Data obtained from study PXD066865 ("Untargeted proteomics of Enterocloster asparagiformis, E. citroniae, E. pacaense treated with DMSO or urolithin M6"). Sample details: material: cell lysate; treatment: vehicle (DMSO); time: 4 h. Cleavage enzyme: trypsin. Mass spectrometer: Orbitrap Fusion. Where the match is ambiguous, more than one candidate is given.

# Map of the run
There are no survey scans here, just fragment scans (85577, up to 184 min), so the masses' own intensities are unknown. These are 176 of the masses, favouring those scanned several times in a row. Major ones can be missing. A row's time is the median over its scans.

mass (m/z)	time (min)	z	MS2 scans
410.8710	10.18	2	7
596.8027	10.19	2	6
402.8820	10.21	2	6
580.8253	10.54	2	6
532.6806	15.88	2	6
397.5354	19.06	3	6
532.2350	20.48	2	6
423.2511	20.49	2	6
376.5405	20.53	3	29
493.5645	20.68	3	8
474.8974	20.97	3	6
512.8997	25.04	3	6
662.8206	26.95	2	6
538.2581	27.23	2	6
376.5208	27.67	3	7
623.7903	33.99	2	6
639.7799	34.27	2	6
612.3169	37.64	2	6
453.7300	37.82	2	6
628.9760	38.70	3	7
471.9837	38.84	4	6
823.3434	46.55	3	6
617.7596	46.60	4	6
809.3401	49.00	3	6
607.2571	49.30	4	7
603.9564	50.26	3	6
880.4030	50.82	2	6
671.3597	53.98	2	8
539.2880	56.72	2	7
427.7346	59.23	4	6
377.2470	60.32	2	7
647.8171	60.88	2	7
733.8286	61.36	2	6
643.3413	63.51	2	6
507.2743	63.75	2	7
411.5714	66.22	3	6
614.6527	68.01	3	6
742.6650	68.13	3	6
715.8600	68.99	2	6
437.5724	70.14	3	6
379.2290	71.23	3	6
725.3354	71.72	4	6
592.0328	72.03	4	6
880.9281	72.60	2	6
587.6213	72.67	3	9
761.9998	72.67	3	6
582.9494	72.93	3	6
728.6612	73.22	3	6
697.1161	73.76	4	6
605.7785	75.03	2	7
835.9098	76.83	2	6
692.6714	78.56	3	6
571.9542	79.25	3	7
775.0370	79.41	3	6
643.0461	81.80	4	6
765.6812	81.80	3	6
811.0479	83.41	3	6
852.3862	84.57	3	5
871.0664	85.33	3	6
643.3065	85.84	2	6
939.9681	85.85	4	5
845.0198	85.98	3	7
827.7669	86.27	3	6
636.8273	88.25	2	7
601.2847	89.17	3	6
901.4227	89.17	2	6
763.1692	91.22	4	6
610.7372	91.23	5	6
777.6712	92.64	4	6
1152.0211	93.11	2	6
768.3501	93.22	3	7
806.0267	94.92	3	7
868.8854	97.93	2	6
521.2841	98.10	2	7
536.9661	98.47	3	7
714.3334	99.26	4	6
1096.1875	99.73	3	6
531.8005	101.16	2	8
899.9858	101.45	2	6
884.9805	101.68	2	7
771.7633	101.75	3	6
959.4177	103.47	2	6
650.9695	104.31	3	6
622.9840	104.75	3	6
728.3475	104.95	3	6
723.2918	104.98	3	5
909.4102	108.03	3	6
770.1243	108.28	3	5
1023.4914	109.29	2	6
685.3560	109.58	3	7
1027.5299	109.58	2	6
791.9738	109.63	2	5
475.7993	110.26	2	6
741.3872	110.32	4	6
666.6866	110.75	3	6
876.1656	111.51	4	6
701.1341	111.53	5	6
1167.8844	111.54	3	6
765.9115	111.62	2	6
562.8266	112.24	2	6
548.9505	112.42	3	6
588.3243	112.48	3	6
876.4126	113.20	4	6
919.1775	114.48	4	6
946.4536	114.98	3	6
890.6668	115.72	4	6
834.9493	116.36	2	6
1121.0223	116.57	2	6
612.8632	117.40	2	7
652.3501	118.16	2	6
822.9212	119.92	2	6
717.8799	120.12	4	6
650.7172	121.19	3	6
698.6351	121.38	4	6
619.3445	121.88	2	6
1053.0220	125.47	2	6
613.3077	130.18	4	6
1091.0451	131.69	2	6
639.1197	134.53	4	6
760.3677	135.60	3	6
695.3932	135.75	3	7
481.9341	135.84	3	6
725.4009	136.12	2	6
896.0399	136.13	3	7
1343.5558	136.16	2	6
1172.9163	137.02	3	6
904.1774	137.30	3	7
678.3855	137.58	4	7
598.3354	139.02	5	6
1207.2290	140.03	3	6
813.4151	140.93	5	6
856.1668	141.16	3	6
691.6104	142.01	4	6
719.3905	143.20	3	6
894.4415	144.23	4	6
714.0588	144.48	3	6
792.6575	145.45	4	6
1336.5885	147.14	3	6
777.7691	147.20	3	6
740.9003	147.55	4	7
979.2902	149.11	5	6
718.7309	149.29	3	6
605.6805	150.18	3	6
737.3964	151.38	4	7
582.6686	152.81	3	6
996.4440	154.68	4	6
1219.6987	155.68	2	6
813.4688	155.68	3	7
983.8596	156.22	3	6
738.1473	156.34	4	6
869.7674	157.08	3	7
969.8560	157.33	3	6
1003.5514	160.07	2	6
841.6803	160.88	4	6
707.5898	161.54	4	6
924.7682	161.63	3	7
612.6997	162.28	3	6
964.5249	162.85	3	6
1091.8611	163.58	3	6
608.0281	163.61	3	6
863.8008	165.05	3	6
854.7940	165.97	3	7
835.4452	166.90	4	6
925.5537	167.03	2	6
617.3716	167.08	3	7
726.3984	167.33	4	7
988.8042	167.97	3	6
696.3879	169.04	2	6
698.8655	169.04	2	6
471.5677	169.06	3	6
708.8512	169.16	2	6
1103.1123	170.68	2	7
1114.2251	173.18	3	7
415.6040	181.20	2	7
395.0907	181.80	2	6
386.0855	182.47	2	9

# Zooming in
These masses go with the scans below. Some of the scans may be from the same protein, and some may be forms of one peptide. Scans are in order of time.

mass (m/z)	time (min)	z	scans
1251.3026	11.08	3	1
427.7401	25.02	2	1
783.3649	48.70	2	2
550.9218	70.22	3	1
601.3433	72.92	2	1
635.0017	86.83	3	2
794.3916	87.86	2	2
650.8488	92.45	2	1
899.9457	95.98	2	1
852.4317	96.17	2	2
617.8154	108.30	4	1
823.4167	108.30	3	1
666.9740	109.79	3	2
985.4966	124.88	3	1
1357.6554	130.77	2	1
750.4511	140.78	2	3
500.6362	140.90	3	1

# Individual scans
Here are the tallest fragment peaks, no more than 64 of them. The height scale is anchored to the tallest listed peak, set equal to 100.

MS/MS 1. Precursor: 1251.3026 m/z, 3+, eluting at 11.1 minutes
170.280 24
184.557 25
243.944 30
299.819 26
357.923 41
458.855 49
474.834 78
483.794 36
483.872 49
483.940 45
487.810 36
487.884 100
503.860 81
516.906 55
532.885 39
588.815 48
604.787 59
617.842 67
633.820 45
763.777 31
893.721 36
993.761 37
Ranking: no reliable match

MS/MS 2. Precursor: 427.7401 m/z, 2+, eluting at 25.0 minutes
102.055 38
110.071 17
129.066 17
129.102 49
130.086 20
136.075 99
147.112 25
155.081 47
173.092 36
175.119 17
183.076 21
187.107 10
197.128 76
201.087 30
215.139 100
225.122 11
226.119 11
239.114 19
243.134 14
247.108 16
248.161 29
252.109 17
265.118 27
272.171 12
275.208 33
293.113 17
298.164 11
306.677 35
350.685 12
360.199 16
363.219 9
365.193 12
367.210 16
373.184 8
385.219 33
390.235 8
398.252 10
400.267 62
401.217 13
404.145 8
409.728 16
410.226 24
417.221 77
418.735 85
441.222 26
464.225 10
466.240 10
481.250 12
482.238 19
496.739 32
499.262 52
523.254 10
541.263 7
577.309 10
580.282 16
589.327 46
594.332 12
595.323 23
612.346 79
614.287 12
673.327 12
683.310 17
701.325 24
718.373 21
Ranking: {"EILNHTK": "high, 98%"}
Source protein: F420-0--gamma-glutamyl ligase (ABID13_003784, A0A3E2VPT2, Enterocloster citroniae)
Explained peaks:
mz,ion
147.112,y(1) +K
248.161,y(2) +T
385.219,y(3) +H
499.262,y(4) +N
612.346,y(5) +L
306.677,y(5) 2+
363.219,y(6) 2+ +I
243.134,b(2) +EI
129.102,y(1)-H2O
130.086,y(1)-NH3
367.210,y(3)-H2O
481.250,y(4)-H2O
482.238,y(4)-NH3
594.332,y(5)-H2O
595.323,y(5)-NH3
298.164,y(5)-NH3 2+
225.122,b(2)-H2O
102.055,a(1)
215.139,a(2)
418.735,precursor-H2O 2+
365.193,int LNH
466.240,int LNHT
110.071,immonium H

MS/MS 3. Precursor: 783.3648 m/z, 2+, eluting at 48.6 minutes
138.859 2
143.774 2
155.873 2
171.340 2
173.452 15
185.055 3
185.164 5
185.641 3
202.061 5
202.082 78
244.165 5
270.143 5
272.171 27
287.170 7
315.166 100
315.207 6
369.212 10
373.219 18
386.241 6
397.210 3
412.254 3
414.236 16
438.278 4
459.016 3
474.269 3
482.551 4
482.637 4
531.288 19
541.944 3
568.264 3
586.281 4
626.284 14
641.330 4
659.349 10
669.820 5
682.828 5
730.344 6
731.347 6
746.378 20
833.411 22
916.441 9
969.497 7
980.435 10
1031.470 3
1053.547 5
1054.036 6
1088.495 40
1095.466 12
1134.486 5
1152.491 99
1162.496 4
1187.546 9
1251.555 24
Ranking: {"SNLVGDM(ox)SSQGTTPR": "high, 99%"}
Source protein: F420-0--gamma-glutamyl ligase (ABID13_003784, A0A3E2VPT2, Enterocloster citroniae)
Explained peaks:
mz,ion
272.171,y(2) +PR
373.219,y(3) +T
474.269,y(4) +T
531.288,y(5) +G
659.349,y(6) +Q
746.378,y(7) +S
833.411,y(8) +S
980.435,y(9) +M(ox)
1095.466,y(10) +D
1152.491,y(11) +G
1251.555,y(12) +V
626.284,y(12) 2+
682.828,y(13) 2+ +L
202.082,b(2) +SN
315.166,b(3) +L
414.236,b(4) +V
586.281,b(6) +GD
641.330,y(6)-H2O
916.441,y(9)-CH4SO
1031.470,y(10)-CH4SO
1088.495,y(11)-CH4SO
1134.486,y(11)-H2O
185.055,b(2)-NH3
397.210,b(4)-NH3
568.264,b(6)-H2O
287.170,a(3)
386.241,a(4)

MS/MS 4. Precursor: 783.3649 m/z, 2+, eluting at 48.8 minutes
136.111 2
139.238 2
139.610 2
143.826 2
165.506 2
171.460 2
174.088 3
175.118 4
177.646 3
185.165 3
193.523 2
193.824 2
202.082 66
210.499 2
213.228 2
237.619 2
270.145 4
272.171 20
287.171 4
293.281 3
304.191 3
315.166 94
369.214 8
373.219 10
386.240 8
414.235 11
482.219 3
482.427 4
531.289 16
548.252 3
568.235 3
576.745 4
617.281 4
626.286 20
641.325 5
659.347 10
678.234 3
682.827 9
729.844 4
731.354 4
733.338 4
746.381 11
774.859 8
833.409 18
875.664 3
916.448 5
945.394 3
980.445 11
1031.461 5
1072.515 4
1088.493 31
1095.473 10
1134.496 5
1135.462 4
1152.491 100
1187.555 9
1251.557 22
The same precursor as scan 3 and at about the same time. The peaks in common include scan 3's y(7), y(8), y(9), y(10), y(11), y(12), y(12) 2+ and y(13) 2+.
Ranking: {"SNLVGDM(ox)SSQGTTPR": "high, 99%"}
Source protein: F420-0--gamma-glutamyl ligase (ABID13_003784, A0A3E2VPT2, Enterocloster citroniae)
Explained peaks:
mz,ion
175.118,y(1) +R
272.171,y(2) +P
373.219,y(3) +T
531.289,y(5) +GT
659.347,y(6) +Q
746.381,y(7) +S
833.409,y(8) +S
980.445,y(9) +M(ox)
1095.473,y(10) +D
1152.491,y(11) +G
576.745,y(11) 2+
1251.557,y(12) +V
626.286,y(12) 2+
682.827,y(13) 2+ +L
202.082,b(2) +SN
315.166,b(3) +L
414.235,b(4) +V
916.448,y(9)-CH4SO
482.219,y(9)-NH3 2+
1088.493,y(11)-CH4SO
1135.462,y(11)-NH3
568.235,y(11)-NH3 2+
617.281,y(12)-H2O 2+
174.088,a(2)
287.171,a(3)
386.240,a(4)
774.859,precursor-NH3 2+

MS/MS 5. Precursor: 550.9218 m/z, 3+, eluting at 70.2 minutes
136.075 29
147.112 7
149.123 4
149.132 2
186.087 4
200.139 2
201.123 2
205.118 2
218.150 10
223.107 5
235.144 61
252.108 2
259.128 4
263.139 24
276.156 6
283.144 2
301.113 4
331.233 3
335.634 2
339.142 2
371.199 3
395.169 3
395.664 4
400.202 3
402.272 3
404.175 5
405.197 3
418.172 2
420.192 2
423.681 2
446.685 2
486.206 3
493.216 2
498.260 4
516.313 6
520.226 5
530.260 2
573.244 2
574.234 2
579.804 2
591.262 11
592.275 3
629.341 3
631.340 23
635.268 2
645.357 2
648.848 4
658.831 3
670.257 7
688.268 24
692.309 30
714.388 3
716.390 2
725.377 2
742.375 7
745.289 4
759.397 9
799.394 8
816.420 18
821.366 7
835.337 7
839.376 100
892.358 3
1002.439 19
Ranking: {"GGHSFSDFGQDNAIAK": "high, 99%"}
Source protein: Acetylornithine deacetylase/succinyl-diaminopimelate desuccinylase-like protein (ABID13_001771, A0ABV2FW81, Enterocloster citroniae)
Explained peaks:
mz,ion
147.112,y(1) +K
218.150,y(2) +A
331.233,y(3) +I
402.272,y(4) +A
516.313,y(5) +N
631.340,y(6) +D
759.397,y(7) +Q
816.420,y(8) +G
252.108,b(3) +GGH
339.142,b(4) +S
486.206,b(5) +F
573.244,b(6) +S
688.268,b(7) +D
835.337,b(8) +F
418.172,b(8) 2+
892.358,b(9) +G
446.685,b(9) 2+
200.139,y(2)-H2O
201.123,y(2)-NH3
742.375,y(7)-NH3
371.199,y(7)-H2O 2+
799.394,y(8)-NH3
400.202,y(8)-NH3 2+
670.257,b(7)-H2O
335.634,b(7)-H2O 2+
301.113,int GQD

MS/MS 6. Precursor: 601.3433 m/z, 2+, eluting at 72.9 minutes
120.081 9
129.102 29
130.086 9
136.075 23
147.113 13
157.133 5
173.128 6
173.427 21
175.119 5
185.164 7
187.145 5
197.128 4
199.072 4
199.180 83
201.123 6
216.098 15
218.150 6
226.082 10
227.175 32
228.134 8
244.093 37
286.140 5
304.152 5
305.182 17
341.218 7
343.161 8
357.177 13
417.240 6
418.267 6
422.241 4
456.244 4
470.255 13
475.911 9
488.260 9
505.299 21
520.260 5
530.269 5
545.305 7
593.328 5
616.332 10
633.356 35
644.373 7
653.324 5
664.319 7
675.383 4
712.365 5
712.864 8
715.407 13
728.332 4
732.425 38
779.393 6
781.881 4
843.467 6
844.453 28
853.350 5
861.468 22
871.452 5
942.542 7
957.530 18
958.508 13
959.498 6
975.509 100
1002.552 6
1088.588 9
Ranking: {"LLNEVQSISAK": "high, 99%"}
Source protein: tRNA-2-methylthio-N(6)-dimethylallyladenosine synthase (CLOSTASPAR_02864, C0D0S7, [Clostridium] asparagiforme)
Explained peaks:
mz,ion
147.113,y(1) +K
218.150,y(2) +A
305.182,y(3) +S
418.267,y(4) +I
505.299,y(5) +S
633.356,y(6) +Q
732.425,y(7) +V
861.468,y(8) +E
975.509,y(9) +N
488.260,y(9) 2+
1088.588,y(10) +L
227.175,b(2) +LL
341.218,b(3) +N
129.102,y(1)-H2O
130.086,y(1)-NH3
201.123,y(2)-NH3
616.332,y(6)-NH3
199.180,a(2)
216.098,int QS
226.082,int NE-H2O
228.134,int LN
244.093,int NE
343.161,int NEV
357.177,int LNE
456.244,int LNEV

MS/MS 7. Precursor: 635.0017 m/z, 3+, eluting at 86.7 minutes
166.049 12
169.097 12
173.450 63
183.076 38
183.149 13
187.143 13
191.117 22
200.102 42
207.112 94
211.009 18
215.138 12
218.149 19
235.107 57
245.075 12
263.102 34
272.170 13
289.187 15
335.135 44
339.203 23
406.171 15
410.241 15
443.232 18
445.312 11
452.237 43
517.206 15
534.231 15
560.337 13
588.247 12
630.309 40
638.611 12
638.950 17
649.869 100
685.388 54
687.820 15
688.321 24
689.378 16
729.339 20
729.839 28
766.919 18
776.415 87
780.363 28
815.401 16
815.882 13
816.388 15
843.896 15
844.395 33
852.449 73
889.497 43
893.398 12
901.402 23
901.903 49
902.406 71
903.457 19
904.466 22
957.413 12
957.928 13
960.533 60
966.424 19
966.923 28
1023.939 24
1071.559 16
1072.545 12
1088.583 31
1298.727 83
Ranking: {"AQGNYAPIQAISEDVKAK": "high, 99%"}
Source protein: F420-0--gamma-glutamyl ligase (ABID13_003784, A0A3E2VPT2, Enterocloster citroniae)
Explained peaks:
mz,ion
218.149,y(2) +AK
445.312,y(4) +VK
560.337,y(5) +D
689.378,y(6) +E
776.415,y(7) +S
889.497,y(8) +I
960.533,y(9) +A
1088.583,y(10) +Q
1298.727,y(12) +PI
649.869,y(12) 2+
685.388,y(13) 2+ +A
766.919,y(14) 2+ +Y
852.449,y(16) 2+ +GN
200.102,b(2) +AQ
534.231,b(5) +GNY
815.401,b(8) +API
1071.559,y(10)-NH3
183.076,b(2)-NH3
517.206,b(5)-NH3
169.097,int AP
207.112,int YA-CO
235.107,int YA
245.075,int ED
335.135,int GNY
339.203,int PIQ
406.171,int GNYA
410.241,int APIQ

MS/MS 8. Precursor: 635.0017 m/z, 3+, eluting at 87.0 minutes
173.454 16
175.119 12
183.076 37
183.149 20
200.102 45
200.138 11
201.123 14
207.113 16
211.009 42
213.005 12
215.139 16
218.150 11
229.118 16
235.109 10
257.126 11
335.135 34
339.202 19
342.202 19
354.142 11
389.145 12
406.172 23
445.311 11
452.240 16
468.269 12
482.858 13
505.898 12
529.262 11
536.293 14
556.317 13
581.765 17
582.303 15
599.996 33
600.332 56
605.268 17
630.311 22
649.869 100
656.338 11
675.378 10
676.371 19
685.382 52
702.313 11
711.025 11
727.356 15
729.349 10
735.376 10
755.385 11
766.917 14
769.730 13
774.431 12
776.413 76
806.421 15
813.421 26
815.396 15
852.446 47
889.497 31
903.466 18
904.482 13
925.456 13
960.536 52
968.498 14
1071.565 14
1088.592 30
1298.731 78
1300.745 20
Same precursor as scan 7 and at about the same time. Shared peaks include scan 7's y(8), y(9), y(10), y(12), y(12) 2+, y(13) 2+, y(14) 2+ and y(16) 2+.
Ranking: {"AQGNYAPIQAISEDVKAK": "high, 99%"}
Source protein: F420-0--gamma-glutamyl ligase (ABID13_003784, A0A3E2VPT2, Enterocloster citroniae)
Explained peaks:
mz,ion
218.150,y(2) +AK
445.311,y(4) +VK
776.413,y(7) +SED
889.497,y(8) +I
960.536,y(9) +A
1088.592,y(10) +Q
1298.731,y(12) +PI
649.869,y(12) 2+
685.382,y(13) 2+ +A
766.917,y(14) 2+ +Y
852.446,y(16) 2+ +GN
200.102,b(2) +AQ
257.126,b(3) +G
605.268,b(6) +NYA
702.313,b(7) +P
815.396,b(8) +I
200.138,y(2)-H2O
201.123,y(2)-NH3
1071.565,y(10)-NH3
536.293,y(10)-NH3 2+
676.371,y(13)-H2O 2+
183.076,b(2)-NH3
354.142,b(4)-NH3
925.456,b(9)-H2O
207.113,int YA-CO
235.109,int YA
335.135,int GNY
339.202,int PIQ
406.172,int GNYA

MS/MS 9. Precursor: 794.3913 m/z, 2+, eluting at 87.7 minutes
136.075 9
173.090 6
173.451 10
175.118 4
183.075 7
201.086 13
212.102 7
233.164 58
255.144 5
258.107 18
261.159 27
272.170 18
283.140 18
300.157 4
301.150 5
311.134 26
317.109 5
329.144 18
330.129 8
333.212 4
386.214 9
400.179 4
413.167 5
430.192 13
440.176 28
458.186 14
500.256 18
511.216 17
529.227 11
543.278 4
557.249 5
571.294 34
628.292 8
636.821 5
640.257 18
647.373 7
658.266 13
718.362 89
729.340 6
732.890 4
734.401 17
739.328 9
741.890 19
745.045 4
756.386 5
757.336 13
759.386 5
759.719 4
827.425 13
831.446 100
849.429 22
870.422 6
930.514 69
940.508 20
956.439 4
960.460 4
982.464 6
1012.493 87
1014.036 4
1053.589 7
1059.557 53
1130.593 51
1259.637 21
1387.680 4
Ranking: {"EAGAEAEVIFANNPR": "high, 99%"}
Source protein: F420-0--gamma-glutamyl ligase (ABID13_003784, A0A3E2VPT2, Enterocloster citroniae)
Explained peaks:
mz,ion
175.118,y(1) +R
272.170,y(2) +P
386.214,y(3) +N
500.256,y(4) +N
571.294,y(5) +A
718.362,y(6) +F
831.446,y(7) +I
930.514,y(8) +V
1059.557,y(9) +E
1130.593,y(10) +A
1259.637,y(11) +E
201.086,b(2) +EA
258.107,b(3) +G
329.144,b(4) +A
458.186,b(5) +E
529.227,b(6) +A
658.266,b(7) +E
757.336,b(8) +V
870.422,b(9) +I
255.144,y(2)-NH3
183.075,b(2)-H2O
311.134,b(4)-H2O
440.176,b(5)-H2O
511.216,b(6)-H2O
640.257,b(7)-H2O
739.328,b(8)-H2O
173.090,a(2)
301.150,a(4)
430.192,a(5)
729.340,a(8)
212.102,int NP
233.164,int IF-CO
261.159,int IF
300.157,int AEV
330.129,int EAE

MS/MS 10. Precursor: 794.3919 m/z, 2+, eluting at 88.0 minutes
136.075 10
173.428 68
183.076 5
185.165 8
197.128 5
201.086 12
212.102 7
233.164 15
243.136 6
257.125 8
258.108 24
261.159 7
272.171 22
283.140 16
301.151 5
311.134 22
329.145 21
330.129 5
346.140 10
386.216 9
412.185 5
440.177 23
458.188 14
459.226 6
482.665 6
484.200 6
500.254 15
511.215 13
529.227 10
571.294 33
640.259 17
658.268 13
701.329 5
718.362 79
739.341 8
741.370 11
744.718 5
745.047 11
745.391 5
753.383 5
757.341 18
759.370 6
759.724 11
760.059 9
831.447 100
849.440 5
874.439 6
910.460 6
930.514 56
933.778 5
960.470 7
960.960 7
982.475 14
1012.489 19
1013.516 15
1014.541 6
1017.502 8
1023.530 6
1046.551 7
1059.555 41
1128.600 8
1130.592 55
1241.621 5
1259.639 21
The same precursor as scan 9 and at about the same time. The peaks in common include scan 9's y(4), y(5), y(6), y(7), y(8), y(9), y(10) and y(11).
Ranking: {"EAGAEAEVIFANNPR": "high, 99%"}
Source protein: F420-0--gamma-glutamyl ligase (ABID13_003784, A0A3E2VPT2, Enterocloster citroniae)
Explained peaks:
mz,ion
272.171,y(2) +PR
386.216,y(3) +N
500.254,y(4) +N
571.294,y(5) +A
718.362,y(6) +F
831.447,y(7) +I
930.514,y(8) +V
1059.555,y(9) +E
1130.592,y(10) +A
1259.639,y(11) +E
201.086,b(2) +EA
258.108,b(3) +G
329.145,b(4) +A
458.188,b(5) +E
529.227,b(6) +A
658.268,b(7) +E
757.341,b(8) +V
701.329,y(6)-NH3
1241.621,y(11)-H2O
183.076,b(2)-H2O
311.134,b(4)-H2O
440.177,b(5)-H2O
511.215,b(6)-H2O
640.259,b(7)-H2O
301.151,a(4)
212.102,int NP
233.164,int IF-CO
261.159,int IF
330.129,int EAE

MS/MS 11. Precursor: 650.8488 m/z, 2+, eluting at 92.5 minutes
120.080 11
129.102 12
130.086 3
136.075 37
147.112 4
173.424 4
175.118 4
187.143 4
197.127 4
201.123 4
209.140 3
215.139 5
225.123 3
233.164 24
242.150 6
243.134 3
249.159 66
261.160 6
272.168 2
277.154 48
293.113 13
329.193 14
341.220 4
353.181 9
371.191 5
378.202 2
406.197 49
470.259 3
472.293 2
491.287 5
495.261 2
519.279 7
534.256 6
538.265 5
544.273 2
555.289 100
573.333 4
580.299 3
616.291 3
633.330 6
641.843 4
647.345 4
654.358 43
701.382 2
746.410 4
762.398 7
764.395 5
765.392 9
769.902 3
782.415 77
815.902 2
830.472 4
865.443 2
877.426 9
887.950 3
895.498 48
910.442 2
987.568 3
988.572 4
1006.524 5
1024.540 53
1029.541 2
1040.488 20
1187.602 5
Ranking: {"LYEIQVPEGPR": "high, 99%"}
Source protein: Acetylornithine deacetylase/succinyl-diaminopimelate desuccinylase-like protein (ABID13_001771, A0ABV2FW81, Enterocloster citroniae)
Explained peaks:
mz,ion
175.118,y(1) +R
272.168,y(2) +P
329.193,y(3) +G
555.289,y(5) +PE
654.358,y(6) +V
782.415,y(7) +Q
895.498,y(8) +I
1024.540,y(9) +E
1187.602,y(10) +Y
277.154,b(2) +LY
406.197,b(3) +E
519.279,b(4) +I
647.345,b(5) +Q
746.410,b(6) +V
538.265,y(5)-NH3
765.392,y(7)-NH3
1006.524,y(9)-H2O
249.159,a(2)
378.202,a(3)
491.287,a(4)
641.843,precursor-H2O 2+
197.127,int VP
215.139,int EI-CO
225.123,int EI-H2O
242.150,int IQ
243.134,int EI
293.113,int YE
341.220,int IQV
353.181,int EIQ-H2O
371.191,int EIQ
470.259,int EIQV
534.256,int YEIQ
136.075,immonium Y

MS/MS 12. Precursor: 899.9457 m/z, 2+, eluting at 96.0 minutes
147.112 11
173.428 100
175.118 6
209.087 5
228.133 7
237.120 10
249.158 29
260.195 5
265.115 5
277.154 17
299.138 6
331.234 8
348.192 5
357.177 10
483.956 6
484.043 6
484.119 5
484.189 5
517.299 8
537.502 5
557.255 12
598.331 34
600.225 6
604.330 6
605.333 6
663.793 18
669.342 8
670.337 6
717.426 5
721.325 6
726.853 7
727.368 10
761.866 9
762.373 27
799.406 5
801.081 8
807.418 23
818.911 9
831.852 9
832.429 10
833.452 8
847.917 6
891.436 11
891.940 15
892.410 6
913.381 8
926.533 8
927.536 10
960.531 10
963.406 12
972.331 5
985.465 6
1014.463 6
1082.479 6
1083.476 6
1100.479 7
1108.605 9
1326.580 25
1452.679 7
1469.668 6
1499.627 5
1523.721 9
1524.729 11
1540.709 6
Ranking: {"YLADNDFKDLSGEALK": "high, 99%"}
Source protein: F420-0--gamma-glutamyl ligase (ABID13_003784, A0A3E2VPT2, Enterocloster citroniae)
Explained peaks:
mz,ion
147.112,y(1) +K
260.195,y(2) +L
331.234,y(3) +A
517.299,y(5) +GE
604.330,y(6) +S
717.426,y(7) +L
832.429,y(8) +D
960.531,y(9) +K
761.866,y(14) 2+
277.154,b(2) +YL
348.192,b(3) +A
1082.479,b(9)
249.158,a(2)
891.436,precursor-NH3 2+
891.940,precursor-NH3 2+ 13C
1083.476,b(9) 13C

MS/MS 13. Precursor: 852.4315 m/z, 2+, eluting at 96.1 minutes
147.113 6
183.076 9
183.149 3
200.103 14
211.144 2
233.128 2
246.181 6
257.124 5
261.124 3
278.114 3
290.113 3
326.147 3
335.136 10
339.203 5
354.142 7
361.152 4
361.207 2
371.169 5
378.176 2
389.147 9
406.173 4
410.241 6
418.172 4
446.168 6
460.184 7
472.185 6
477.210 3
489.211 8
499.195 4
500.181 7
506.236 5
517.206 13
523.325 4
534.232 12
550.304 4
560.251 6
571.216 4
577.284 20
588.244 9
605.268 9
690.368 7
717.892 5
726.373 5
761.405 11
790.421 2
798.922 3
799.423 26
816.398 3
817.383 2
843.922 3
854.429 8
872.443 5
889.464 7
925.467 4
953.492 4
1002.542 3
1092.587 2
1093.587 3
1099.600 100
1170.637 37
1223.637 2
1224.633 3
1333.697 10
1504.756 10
Against scan 7, this peptide measures about 199.13 Da lighter. Shared peaks include scan 7's b(2) and b(5). Moved by the same mass: scan 7's y(4) to 246.181 (y(2) here), y(5) to 361.207 (y(3) here), y(7) to 577.284 (y(5) here), y(8) to 690.368 (y(6) here), y(9) to 761.405 (y(7) here).
Ranking: {"AQGNYAPIQAISEDVK": "high, 99%"}
Source protein: F420-0--gamma-glutamyl ligase (ABID13_003784, A0A3E2VPT2, Enterocloster citroniae)
Explained peaks:
mz,ion
147.113,y(1) +K
246.181,y(2) +V
361.207,y(3) +D
577.284,y(5) +SE
690.368,y(6) +I
761.405,y(7) +A
889.464,y(8) +Q
1002.542,y(9) +I
1099.600,y(10) +P
550.304,y(10) 2+
1170.637,y(11) +A
1333.697,y(12) +Y
1504.756,y(14) +GN
200.103,b(2) +AQ
257.124,b(3) +G
371.169,b(4) +N
534.232,b(5) +Y
605.268,b(6) +A
560.251,y(5)-NH3
872.443,y(8)-NH3
183.076,b(2)-NH3
354.142,b(4)-NH3
517.206,b(5)-NH3
588.244,b(6)-NH3
506.236,a(5)
843.922,precursor-NH3 2+
183.149,int PI-CO
211.144,int PI
278.114,int NY
335.136,int GNY
339.203,int PIQ
406.173,int GNYA
410.241,int APIQ
523.325,int PIQAI

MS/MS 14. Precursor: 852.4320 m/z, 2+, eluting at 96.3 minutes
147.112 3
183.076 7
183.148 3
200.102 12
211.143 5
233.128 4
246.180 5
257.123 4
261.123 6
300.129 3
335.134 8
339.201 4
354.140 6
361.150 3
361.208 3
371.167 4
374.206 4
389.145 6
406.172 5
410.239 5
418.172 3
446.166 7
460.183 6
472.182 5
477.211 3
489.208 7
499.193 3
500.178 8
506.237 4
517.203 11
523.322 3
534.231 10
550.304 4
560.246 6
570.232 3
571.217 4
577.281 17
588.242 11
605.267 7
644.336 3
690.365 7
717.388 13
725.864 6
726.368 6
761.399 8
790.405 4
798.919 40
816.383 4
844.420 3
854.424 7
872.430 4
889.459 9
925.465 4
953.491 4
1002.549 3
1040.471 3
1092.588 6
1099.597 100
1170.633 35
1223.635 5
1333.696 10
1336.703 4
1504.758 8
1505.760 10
The same precursor as scan 13 and at about the same time. Shared peaks include scan 13's y(7), y(8), y(9), y(10), y(10) 2+, y(11), y(12) and y(14).
Ranking: {"AQGNYAPIQAISEDVK": "high, 99%"}
Source protein: F420-0--gamma-glutamyl ligase (ABID13_003784, A0A3E2VPT2, Enterocloster citroniae)
Explained peaks:
mz,ion
147.112,y(1) +K
246.180,y(2) +V
361.208,y(3) +D
577.281,y(5) +SE
690.365,y(6) +I
761.399,y(7) +A
889.459,y(8) +Q
1002.549,y(9) +I
1099.597,y(10) +P
550.304,y(10) 2+
1170.633,y(11) +A
1333.696,y(12) +Y
1504.758,y(14) +GN
200.102,b(2) +AQ
257.123,b(3) +G
371.167,b(4) +N
534.231,b(5) +Y
605.267,b(6) +A
560.246,y(5)-NH3
872.430,y(8)-NH3
183.076,b(2)-NH3
354.140,b(4)-NH3
517.203,b(5)-NH3
588.242,b(6)-NH3
506.237,a(5)
183.148,int PI-CO
211.143,int PI
300.129,int QGN
335.134,int GNY
339.201,int PIQ
406.172,int GNYA
410.239,int APIQ
523.322,int PIQAI
1505.760,y(14) 13C

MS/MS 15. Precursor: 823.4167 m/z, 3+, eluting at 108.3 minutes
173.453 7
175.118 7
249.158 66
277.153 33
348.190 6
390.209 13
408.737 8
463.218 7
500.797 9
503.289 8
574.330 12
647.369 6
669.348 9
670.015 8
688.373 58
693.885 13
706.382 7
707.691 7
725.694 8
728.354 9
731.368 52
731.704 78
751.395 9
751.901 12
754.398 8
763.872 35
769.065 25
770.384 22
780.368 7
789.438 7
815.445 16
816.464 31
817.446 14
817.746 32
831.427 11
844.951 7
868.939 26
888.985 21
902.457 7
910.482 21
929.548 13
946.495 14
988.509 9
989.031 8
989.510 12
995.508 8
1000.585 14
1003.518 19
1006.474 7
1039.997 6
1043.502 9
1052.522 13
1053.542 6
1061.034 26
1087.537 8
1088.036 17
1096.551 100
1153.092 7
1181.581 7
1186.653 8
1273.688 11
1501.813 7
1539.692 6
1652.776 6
Relative to scan 12, the neutral mass is about 669.35 Da heavier. Shared peaks include scan 12's b(2) and b(3). Moved by the same mass: that scan's y(1) to 816.464 (y(7) here), y(2) to 929.548 (y(8) here), y(3) to 1000.585 (y(9) here), y(5) to 1186.653 (y(11) here), y(6) to 1273.688 (y(12) here).
Ranking: {"YLADNDFKDLSGEALKNAISQR": "high, 99%"}
Source protein: F420-0--gamma-glutamyl ligase (ABID13_003784, A0A3E2VPT2, Enterocloster citroniae)
Explained peaks:
mz,ion
175.118,y(1) +R
390.209,y(3) +SQ
503.289,y(4) +I
574.330,y(5) +A
688.373,y(6) +N
816.464,y(7) +K
408.737,y(7) 2+
929.548,y(8) +L
1000.585,y(9) +A
500.797,y(9) 2+
1186.653,y(11) +GE
1273.688,y(12) +S
693.885,y(13) 2+ +L
1501.813,y(14) +D
751.395,y(14) 2+
815.445,y(15) 2+ +K
888.985,y(16) 2+ +F
946.495,y(17) 2+ +D
1003.518,y(18) 2+ +N
1061.034,y(19) 2+ +D
707.691,y(19) 3+
1096.551,y(20) 2+ +A
731.368,y(20) 3+
1153.092,y(21) 2+ +L
769.065,y(21) 3+
277.153,b(2) +YL
348.190,b(3) +A
463.218,b(4) +D
1539.692,b(14)
1652.776,b(15) +L
1052.522,y(19)-NH3 2+
1087.537,y(20)-H2O 2+
1088.036,y(20)-NH3 2+
249.158,a(2)
817.746,precursor-NH3 3+
731.704,y(20) 3+ 13C
751.901,y(14) 2+ 13C

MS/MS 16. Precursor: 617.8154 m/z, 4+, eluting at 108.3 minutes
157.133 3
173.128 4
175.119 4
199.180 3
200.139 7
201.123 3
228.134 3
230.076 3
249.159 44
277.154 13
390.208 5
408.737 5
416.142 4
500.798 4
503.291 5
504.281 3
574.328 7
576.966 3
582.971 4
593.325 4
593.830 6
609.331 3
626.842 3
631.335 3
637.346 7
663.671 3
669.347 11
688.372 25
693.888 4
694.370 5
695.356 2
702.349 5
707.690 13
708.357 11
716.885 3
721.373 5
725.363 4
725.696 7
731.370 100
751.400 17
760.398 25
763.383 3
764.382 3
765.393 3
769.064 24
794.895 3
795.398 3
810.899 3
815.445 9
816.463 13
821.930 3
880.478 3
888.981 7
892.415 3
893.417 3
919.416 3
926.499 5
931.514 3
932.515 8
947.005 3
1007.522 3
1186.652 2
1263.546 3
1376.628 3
The same neutral mass as scan 15, in a different charge state and at about the same time. Recurring here: scan 15's y(11), y(13) 2+, y(14) 2+, y(15) 2+, y(16) 2+, y(19) 3+, y(20) 3+ and y(21) 3+.
Ranking: {"YLADNDFKDLSGEALKNAISQR": "high, 99%"}
Source protein: F420-0--gamma-glutamyl ligase (ABID13_003784, A0A3E2VPT2, Enterocloster citroniae)
Explained peaks:
mz,ion
175.119,y(1) +R
390.208,y(3) +SQ
503.291,y(4) +I
574.328,y(5) +A
688.372,y(6) +N
816.463,y(7) +K
408.737,y(7) 2+
500.798,y(9) 2+ +AL
1186.652,y(11) +GE
593.830,y(11) 2+
637.346,y(12) 2+ +S
693.888,y(13) 2+ +L
751.400,y(14) 2+ +D
815.445,y(15) 2+ +K
888.981,y(16) 2+ +F
631.335,y(17) 3+ +D
669.347,y(18) 3+ +N
707.690,y(19) 3+ +D
731.370,y(20) 3+ +A
769.064,y(21) 3+ +L
277.154,b(2) +YL
249.159,a(2)
173.128,int LS-CO
201.123,int LS
230.076,int DN
416.142,int ADND
504.281,int FKDL

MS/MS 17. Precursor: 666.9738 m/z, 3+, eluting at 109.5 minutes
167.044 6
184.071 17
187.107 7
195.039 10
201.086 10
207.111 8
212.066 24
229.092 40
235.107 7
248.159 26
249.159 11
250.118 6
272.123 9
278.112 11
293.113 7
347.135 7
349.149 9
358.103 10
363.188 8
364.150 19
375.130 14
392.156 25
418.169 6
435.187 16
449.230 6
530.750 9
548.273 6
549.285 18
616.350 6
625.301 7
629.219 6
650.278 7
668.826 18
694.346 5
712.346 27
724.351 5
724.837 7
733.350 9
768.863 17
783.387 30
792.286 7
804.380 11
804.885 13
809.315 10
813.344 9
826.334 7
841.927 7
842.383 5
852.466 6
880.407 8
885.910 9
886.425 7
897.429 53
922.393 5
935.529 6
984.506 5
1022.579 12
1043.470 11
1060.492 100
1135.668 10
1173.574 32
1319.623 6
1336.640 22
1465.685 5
Ranking: unknown

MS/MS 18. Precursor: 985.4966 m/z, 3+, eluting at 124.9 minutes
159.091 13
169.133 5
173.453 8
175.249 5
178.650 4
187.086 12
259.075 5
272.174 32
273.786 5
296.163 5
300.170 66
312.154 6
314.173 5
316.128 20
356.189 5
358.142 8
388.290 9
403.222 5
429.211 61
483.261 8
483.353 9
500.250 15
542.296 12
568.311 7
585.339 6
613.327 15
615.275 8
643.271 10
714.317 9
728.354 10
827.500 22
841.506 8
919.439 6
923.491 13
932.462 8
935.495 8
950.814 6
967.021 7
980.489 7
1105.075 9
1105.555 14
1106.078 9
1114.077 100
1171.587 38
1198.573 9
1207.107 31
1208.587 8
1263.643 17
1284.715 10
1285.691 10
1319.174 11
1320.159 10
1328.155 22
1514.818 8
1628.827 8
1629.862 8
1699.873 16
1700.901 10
Ranking: {"IWELADPC[+58.0055]VAVANTEGLEGTPNEVKLK": "fairly high, 90%"}
Source protein: F420-0--gamma-glutamyl ligase (ABID13_003784, A0A3E2VPT2, Enterocloster citroniae)
Explained peaks:
mz,ion
388.290,y(3) +KLK
827.500,y(7)
1284.715,y(12)
1514.818,y(14) +TE
1628.827,y(15) +N
1699.873,y(16) +A
935.495,y(18) 2+ +AV
1114.077,y(21) 2+ +PC[+58.0055]V
1171.587,y(22) 2+ +D
1207.107,y(23) 2+ +A
1263.643,y(24) 2+ +L
1328.155,y(25) 2+ +E
300.170,b(2) +IW
429.211,b(3) +E
542.296,b(4) +L
613.327,b(5) +A
728.354,b(6) +D
1105.075,y(21)-H2O 2+
1105.555,y(21)-NH3 2+
1198.573,y(23)-NH3 2+
1319.174,y(25)-H2O 2+
272.174,a(2)
585.339,a(5)
259.075,int PC[+58.0055]
316.128,int WE
356.189,int AVAN
358.142,int PC[+58.0055]V
500.250,int WELA
568.311,int PNEVK
159.091,immonium W

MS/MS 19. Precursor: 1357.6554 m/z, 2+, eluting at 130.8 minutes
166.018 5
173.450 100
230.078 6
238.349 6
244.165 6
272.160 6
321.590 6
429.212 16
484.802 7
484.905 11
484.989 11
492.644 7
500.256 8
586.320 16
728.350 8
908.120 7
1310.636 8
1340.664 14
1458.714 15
Ranking: {"IWELADPC[+58.0055]VAVANTEGLEGTPNEVK picked at isotope +1": "low, 60%"}
Source protein: F420-0--gamma-glutamyl ligase (ABID13_003784, A0A3E2VPT2, Enterocloster citroniae), if the peptide is right
Explained peaks:
mz,ion
586.320,y(5)
1458.714,y(14)
429.212,b(3) +IWE
728.350,b(6) +LAD

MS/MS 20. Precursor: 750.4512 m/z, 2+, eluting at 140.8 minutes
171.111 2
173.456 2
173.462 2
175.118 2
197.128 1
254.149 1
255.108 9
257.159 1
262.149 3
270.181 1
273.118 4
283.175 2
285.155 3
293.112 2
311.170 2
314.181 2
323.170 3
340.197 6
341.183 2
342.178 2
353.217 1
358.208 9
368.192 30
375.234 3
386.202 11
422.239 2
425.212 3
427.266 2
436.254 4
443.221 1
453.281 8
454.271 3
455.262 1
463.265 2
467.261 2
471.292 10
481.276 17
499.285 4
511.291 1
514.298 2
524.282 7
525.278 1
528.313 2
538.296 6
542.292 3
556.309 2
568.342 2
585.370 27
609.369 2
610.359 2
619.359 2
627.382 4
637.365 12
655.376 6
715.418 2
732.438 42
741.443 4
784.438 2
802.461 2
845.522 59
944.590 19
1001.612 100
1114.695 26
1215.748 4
Ranking: {"LGGGTIGVIFPILSR": "high, 99%"}
Source protein: F420-0--gamma-glutamyl ligase (ABID13_003784, A0A3E2VPT2, Enterocloster citroniae)
Explained peaks:
mz,ion
175.118,y(1) +R
262.149,y(2) +S
375.234,y(3) +L
585.370,y(5) +PI
732.438,y(6) +F
845.522,y(7) +I
944.590,y(8) +V
1001.612,y(9) +G
1114.695,y(10) +I
1215.748,y(11) +T
171.111,b(2) +LG
285.155,b(4) +GG
386.202,b(5) +T
499.285,b(6) +I
556.309,b(7) +G
655.376,b(8) +V
358.208,y(3)-NH3
471.292,y(4)-NH3
568.342,y(5)-NH3
715.418,y(6)-NH3
368.192,b(5)-H2O
481.276,b(6)-H2O
538.296,b(7)-H2O
637.365,b(8)-H2O
257.159,a(4)
528.313,a(7)
627.382,a(8)
741.443,precursor-H2O 2+
270.181,int IGV
273.118,int GGGT

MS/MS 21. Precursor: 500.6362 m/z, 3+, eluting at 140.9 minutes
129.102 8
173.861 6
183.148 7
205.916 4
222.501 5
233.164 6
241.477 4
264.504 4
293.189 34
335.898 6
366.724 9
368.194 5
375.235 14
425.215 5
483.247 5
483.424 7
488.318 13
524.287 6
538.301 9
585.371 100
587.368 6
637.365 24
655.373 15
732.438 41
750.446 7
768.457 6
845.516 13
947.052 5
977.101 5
The same neutral mass as scan 20, in a different charge state and at about the same time. The peaks in common include scan 20's b(8), y(3), y(5), y(6) and y(7).
Ranking: {"LGGGTIGVIFPILSR": "fairly high, 90%"}
Source protein: F420-0--gamma-glutamyl ligase (ABID13_003784, A0A3E2VPT2, Enterocloster citroniae)
Explained peaks:
mz,ion
375.235,y(3) +LSR
488.318,y(4) +I
585.371,y(5) +P
293.189,y(5) 2+
732.438,y(6) +F
366.724,y(6) 2+
845.516,y(7) +I
655.373,b(8)
768.457,b(9) +I
368.194,b(5)-H2O
538.301,b(7)-H2O
637.365,b(8)-H2O
750.446,b(9)-H2O

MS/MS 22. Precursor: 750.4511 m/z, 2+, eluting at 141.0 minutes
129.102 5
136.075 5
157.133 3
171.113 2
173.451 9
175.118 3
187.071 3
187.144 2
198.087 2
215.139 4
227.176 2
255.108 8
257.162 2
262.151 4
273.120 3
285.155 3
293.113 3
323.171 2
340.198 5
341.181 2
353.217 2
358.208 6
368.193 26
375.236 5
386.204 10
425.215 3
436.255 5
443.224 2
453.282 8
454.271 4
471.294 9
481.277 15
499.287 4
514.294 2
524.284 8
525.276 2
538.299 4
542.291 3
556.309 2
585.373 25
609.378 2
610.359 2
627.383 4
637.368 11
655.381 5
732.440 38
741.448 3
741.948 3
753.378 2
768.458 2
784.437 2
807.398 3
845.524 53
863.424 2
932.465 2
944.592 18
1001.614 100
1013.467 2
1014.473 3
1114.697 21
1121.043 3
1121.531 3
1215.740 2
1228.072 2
The same precursor as scan 20 and at about the same time. The peaks in common include scan 20's y(3), y(5), y(6), y(7), y(8), y(9), y(10) and y(11).
Ranking: {"LGGGTIGVIFPILSR": "high, 99%"}
Source protein: F420-0--gamma-glutamyl ligase (ABID13_003784, A0A3E2VPT2, Enterocloster citroniae)
Explained peaks:
mz,ion
175.118,y(1) +R
262.151,y(2) +S
375.236,y(3) +L
585.373,y(5) +PI
732.440,y(6) +F
845.524,y(7) +I
944.592,y(8) +V
1001.614,y(9) +G
1114.697,y(10) +I
1215.740,y(11) +T
171.113,b(2) +LG
285.155,b(4) +GG
386.204,b(5) +T
499.287,b(6) +I
556.309,b(7) +G
655.381,b(8) +V
768.458,b(9) +I
358.208,y(3)-NH3
471.294,y(4)-NH3
368.193,b(5)-H2O
481.277,b(6)-H2O
538.299,b(7)-H2O
637.368,b(8)-H2O
257.162,a(4)
627.383,a(8)
741.448,precursor-H2O 2+
187.144,int TI-CO
215.139,int TI
227.176,int IL
273.120,int GGGT
741.948,precursor-H2O 2+ 13C

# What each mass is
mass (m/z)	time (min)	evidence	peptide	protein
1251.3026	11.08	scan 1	unassigned	-
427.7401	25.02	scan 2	EILNHTK	F420-0--gamma-glutamyl ligase (A0A3E2VPT2)
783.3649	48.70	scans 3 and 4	SNLVGDM(ox)SSQGTTPR	F420-0--gamma-glutamyl ligase (A0A3E2VPT2)
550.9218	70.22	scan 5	GGHSFSDFGQDNAIAK	Acetylornithine deacetylase/succinyl-diaminopimelate desuccinylase-like protein (A0ABV2FW81)
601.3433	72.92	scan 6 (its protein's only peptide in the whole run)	LLNEVQSISAK	tRNA-2-methylthio-N(6)-dimethylallyladenosine synthase (C0D0S7) (rests on one peptide)
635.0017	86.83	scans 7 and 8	AQGNYAPIQAISEDVKAK	F420-0--gamma-glutamyl ligase (A0A3E2VPT2)
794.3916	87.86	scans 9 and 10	EAGAEAEVIFANNPR	F420-0--gamma-glutamyl ligase (A0A3E2VPT2)
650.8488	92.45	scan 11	LYEIQVPEGPR	Acetylornithine deacetylase/succinyl-diaminopimelate desuccinylase-like protein (A0ABV2FW81)
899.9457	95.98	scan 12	YLADNDFKDLSGEALK	F420-0--gamma-glutamyl ligase (A0A3E2VPT2)
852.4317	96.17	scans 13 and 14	AQGNYAPIQAISEDVK	F420-0--gamma-glutamyl ligase (A0A3E2VPT2)
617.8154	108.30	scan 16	YLADNDFKDLSGEALKNAISQR	F420-0--gamma-glutamyl ligase (A0A3E2VPT2)
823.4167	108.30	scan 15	YLADNDFKDLSGEALKNAISQR	F420-0--gamma-glutamyl ligase (A0A3E2VPT2)
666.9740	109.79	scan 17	unassigned	-
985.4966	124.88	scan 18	IWELADPC[+58.0055]VAVANTEGLEGTPNEVKLK	F420-0--gamma-glutamyl ligase (A0A3E2VPT2)
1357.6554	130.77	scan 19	IWELADPC[+58.0055]VAVANTEGLEGTPNEVK picked at isotope +1 (uncertain)	F420-0--gamma-glutamyl ligase (A0A3E2VPT2), if the peptide is right
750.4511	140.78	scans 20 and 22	LGGGTIGVIFPILSR	F420-0--gamma-glutamyl ligase (A0A3E2VPT2)
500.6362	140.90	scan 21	LGGGTIGVIFPILSR	F420-0--gamma-glutamyl ligase (A0A3E2VPT2)

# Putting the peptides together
- Scans 2, 3, 4, 7, 8, 9, 10, 12, 13, 14, 15, 16, 18, 20, 21 and 22: 9 peptides of F420-0--gamma-glutamyl ligase (ABID13_003784, A0A3E2VPT2, Enterocloster citroniae). These scans cover residues 58-90, 171-192, 293-341 and 347-361 of its 396 residues. Scan 19 may belong here too.
- Scans 5 and 11: 2 peptides of Acetylornithine deacetylase/succinyl-diaminopimelate desuccinylase-like protein (ABID13_001771, A0ABV2FW81, Enterocloster citroniae). These scans cover residues 198-213 and 221-231 of its 380 residues.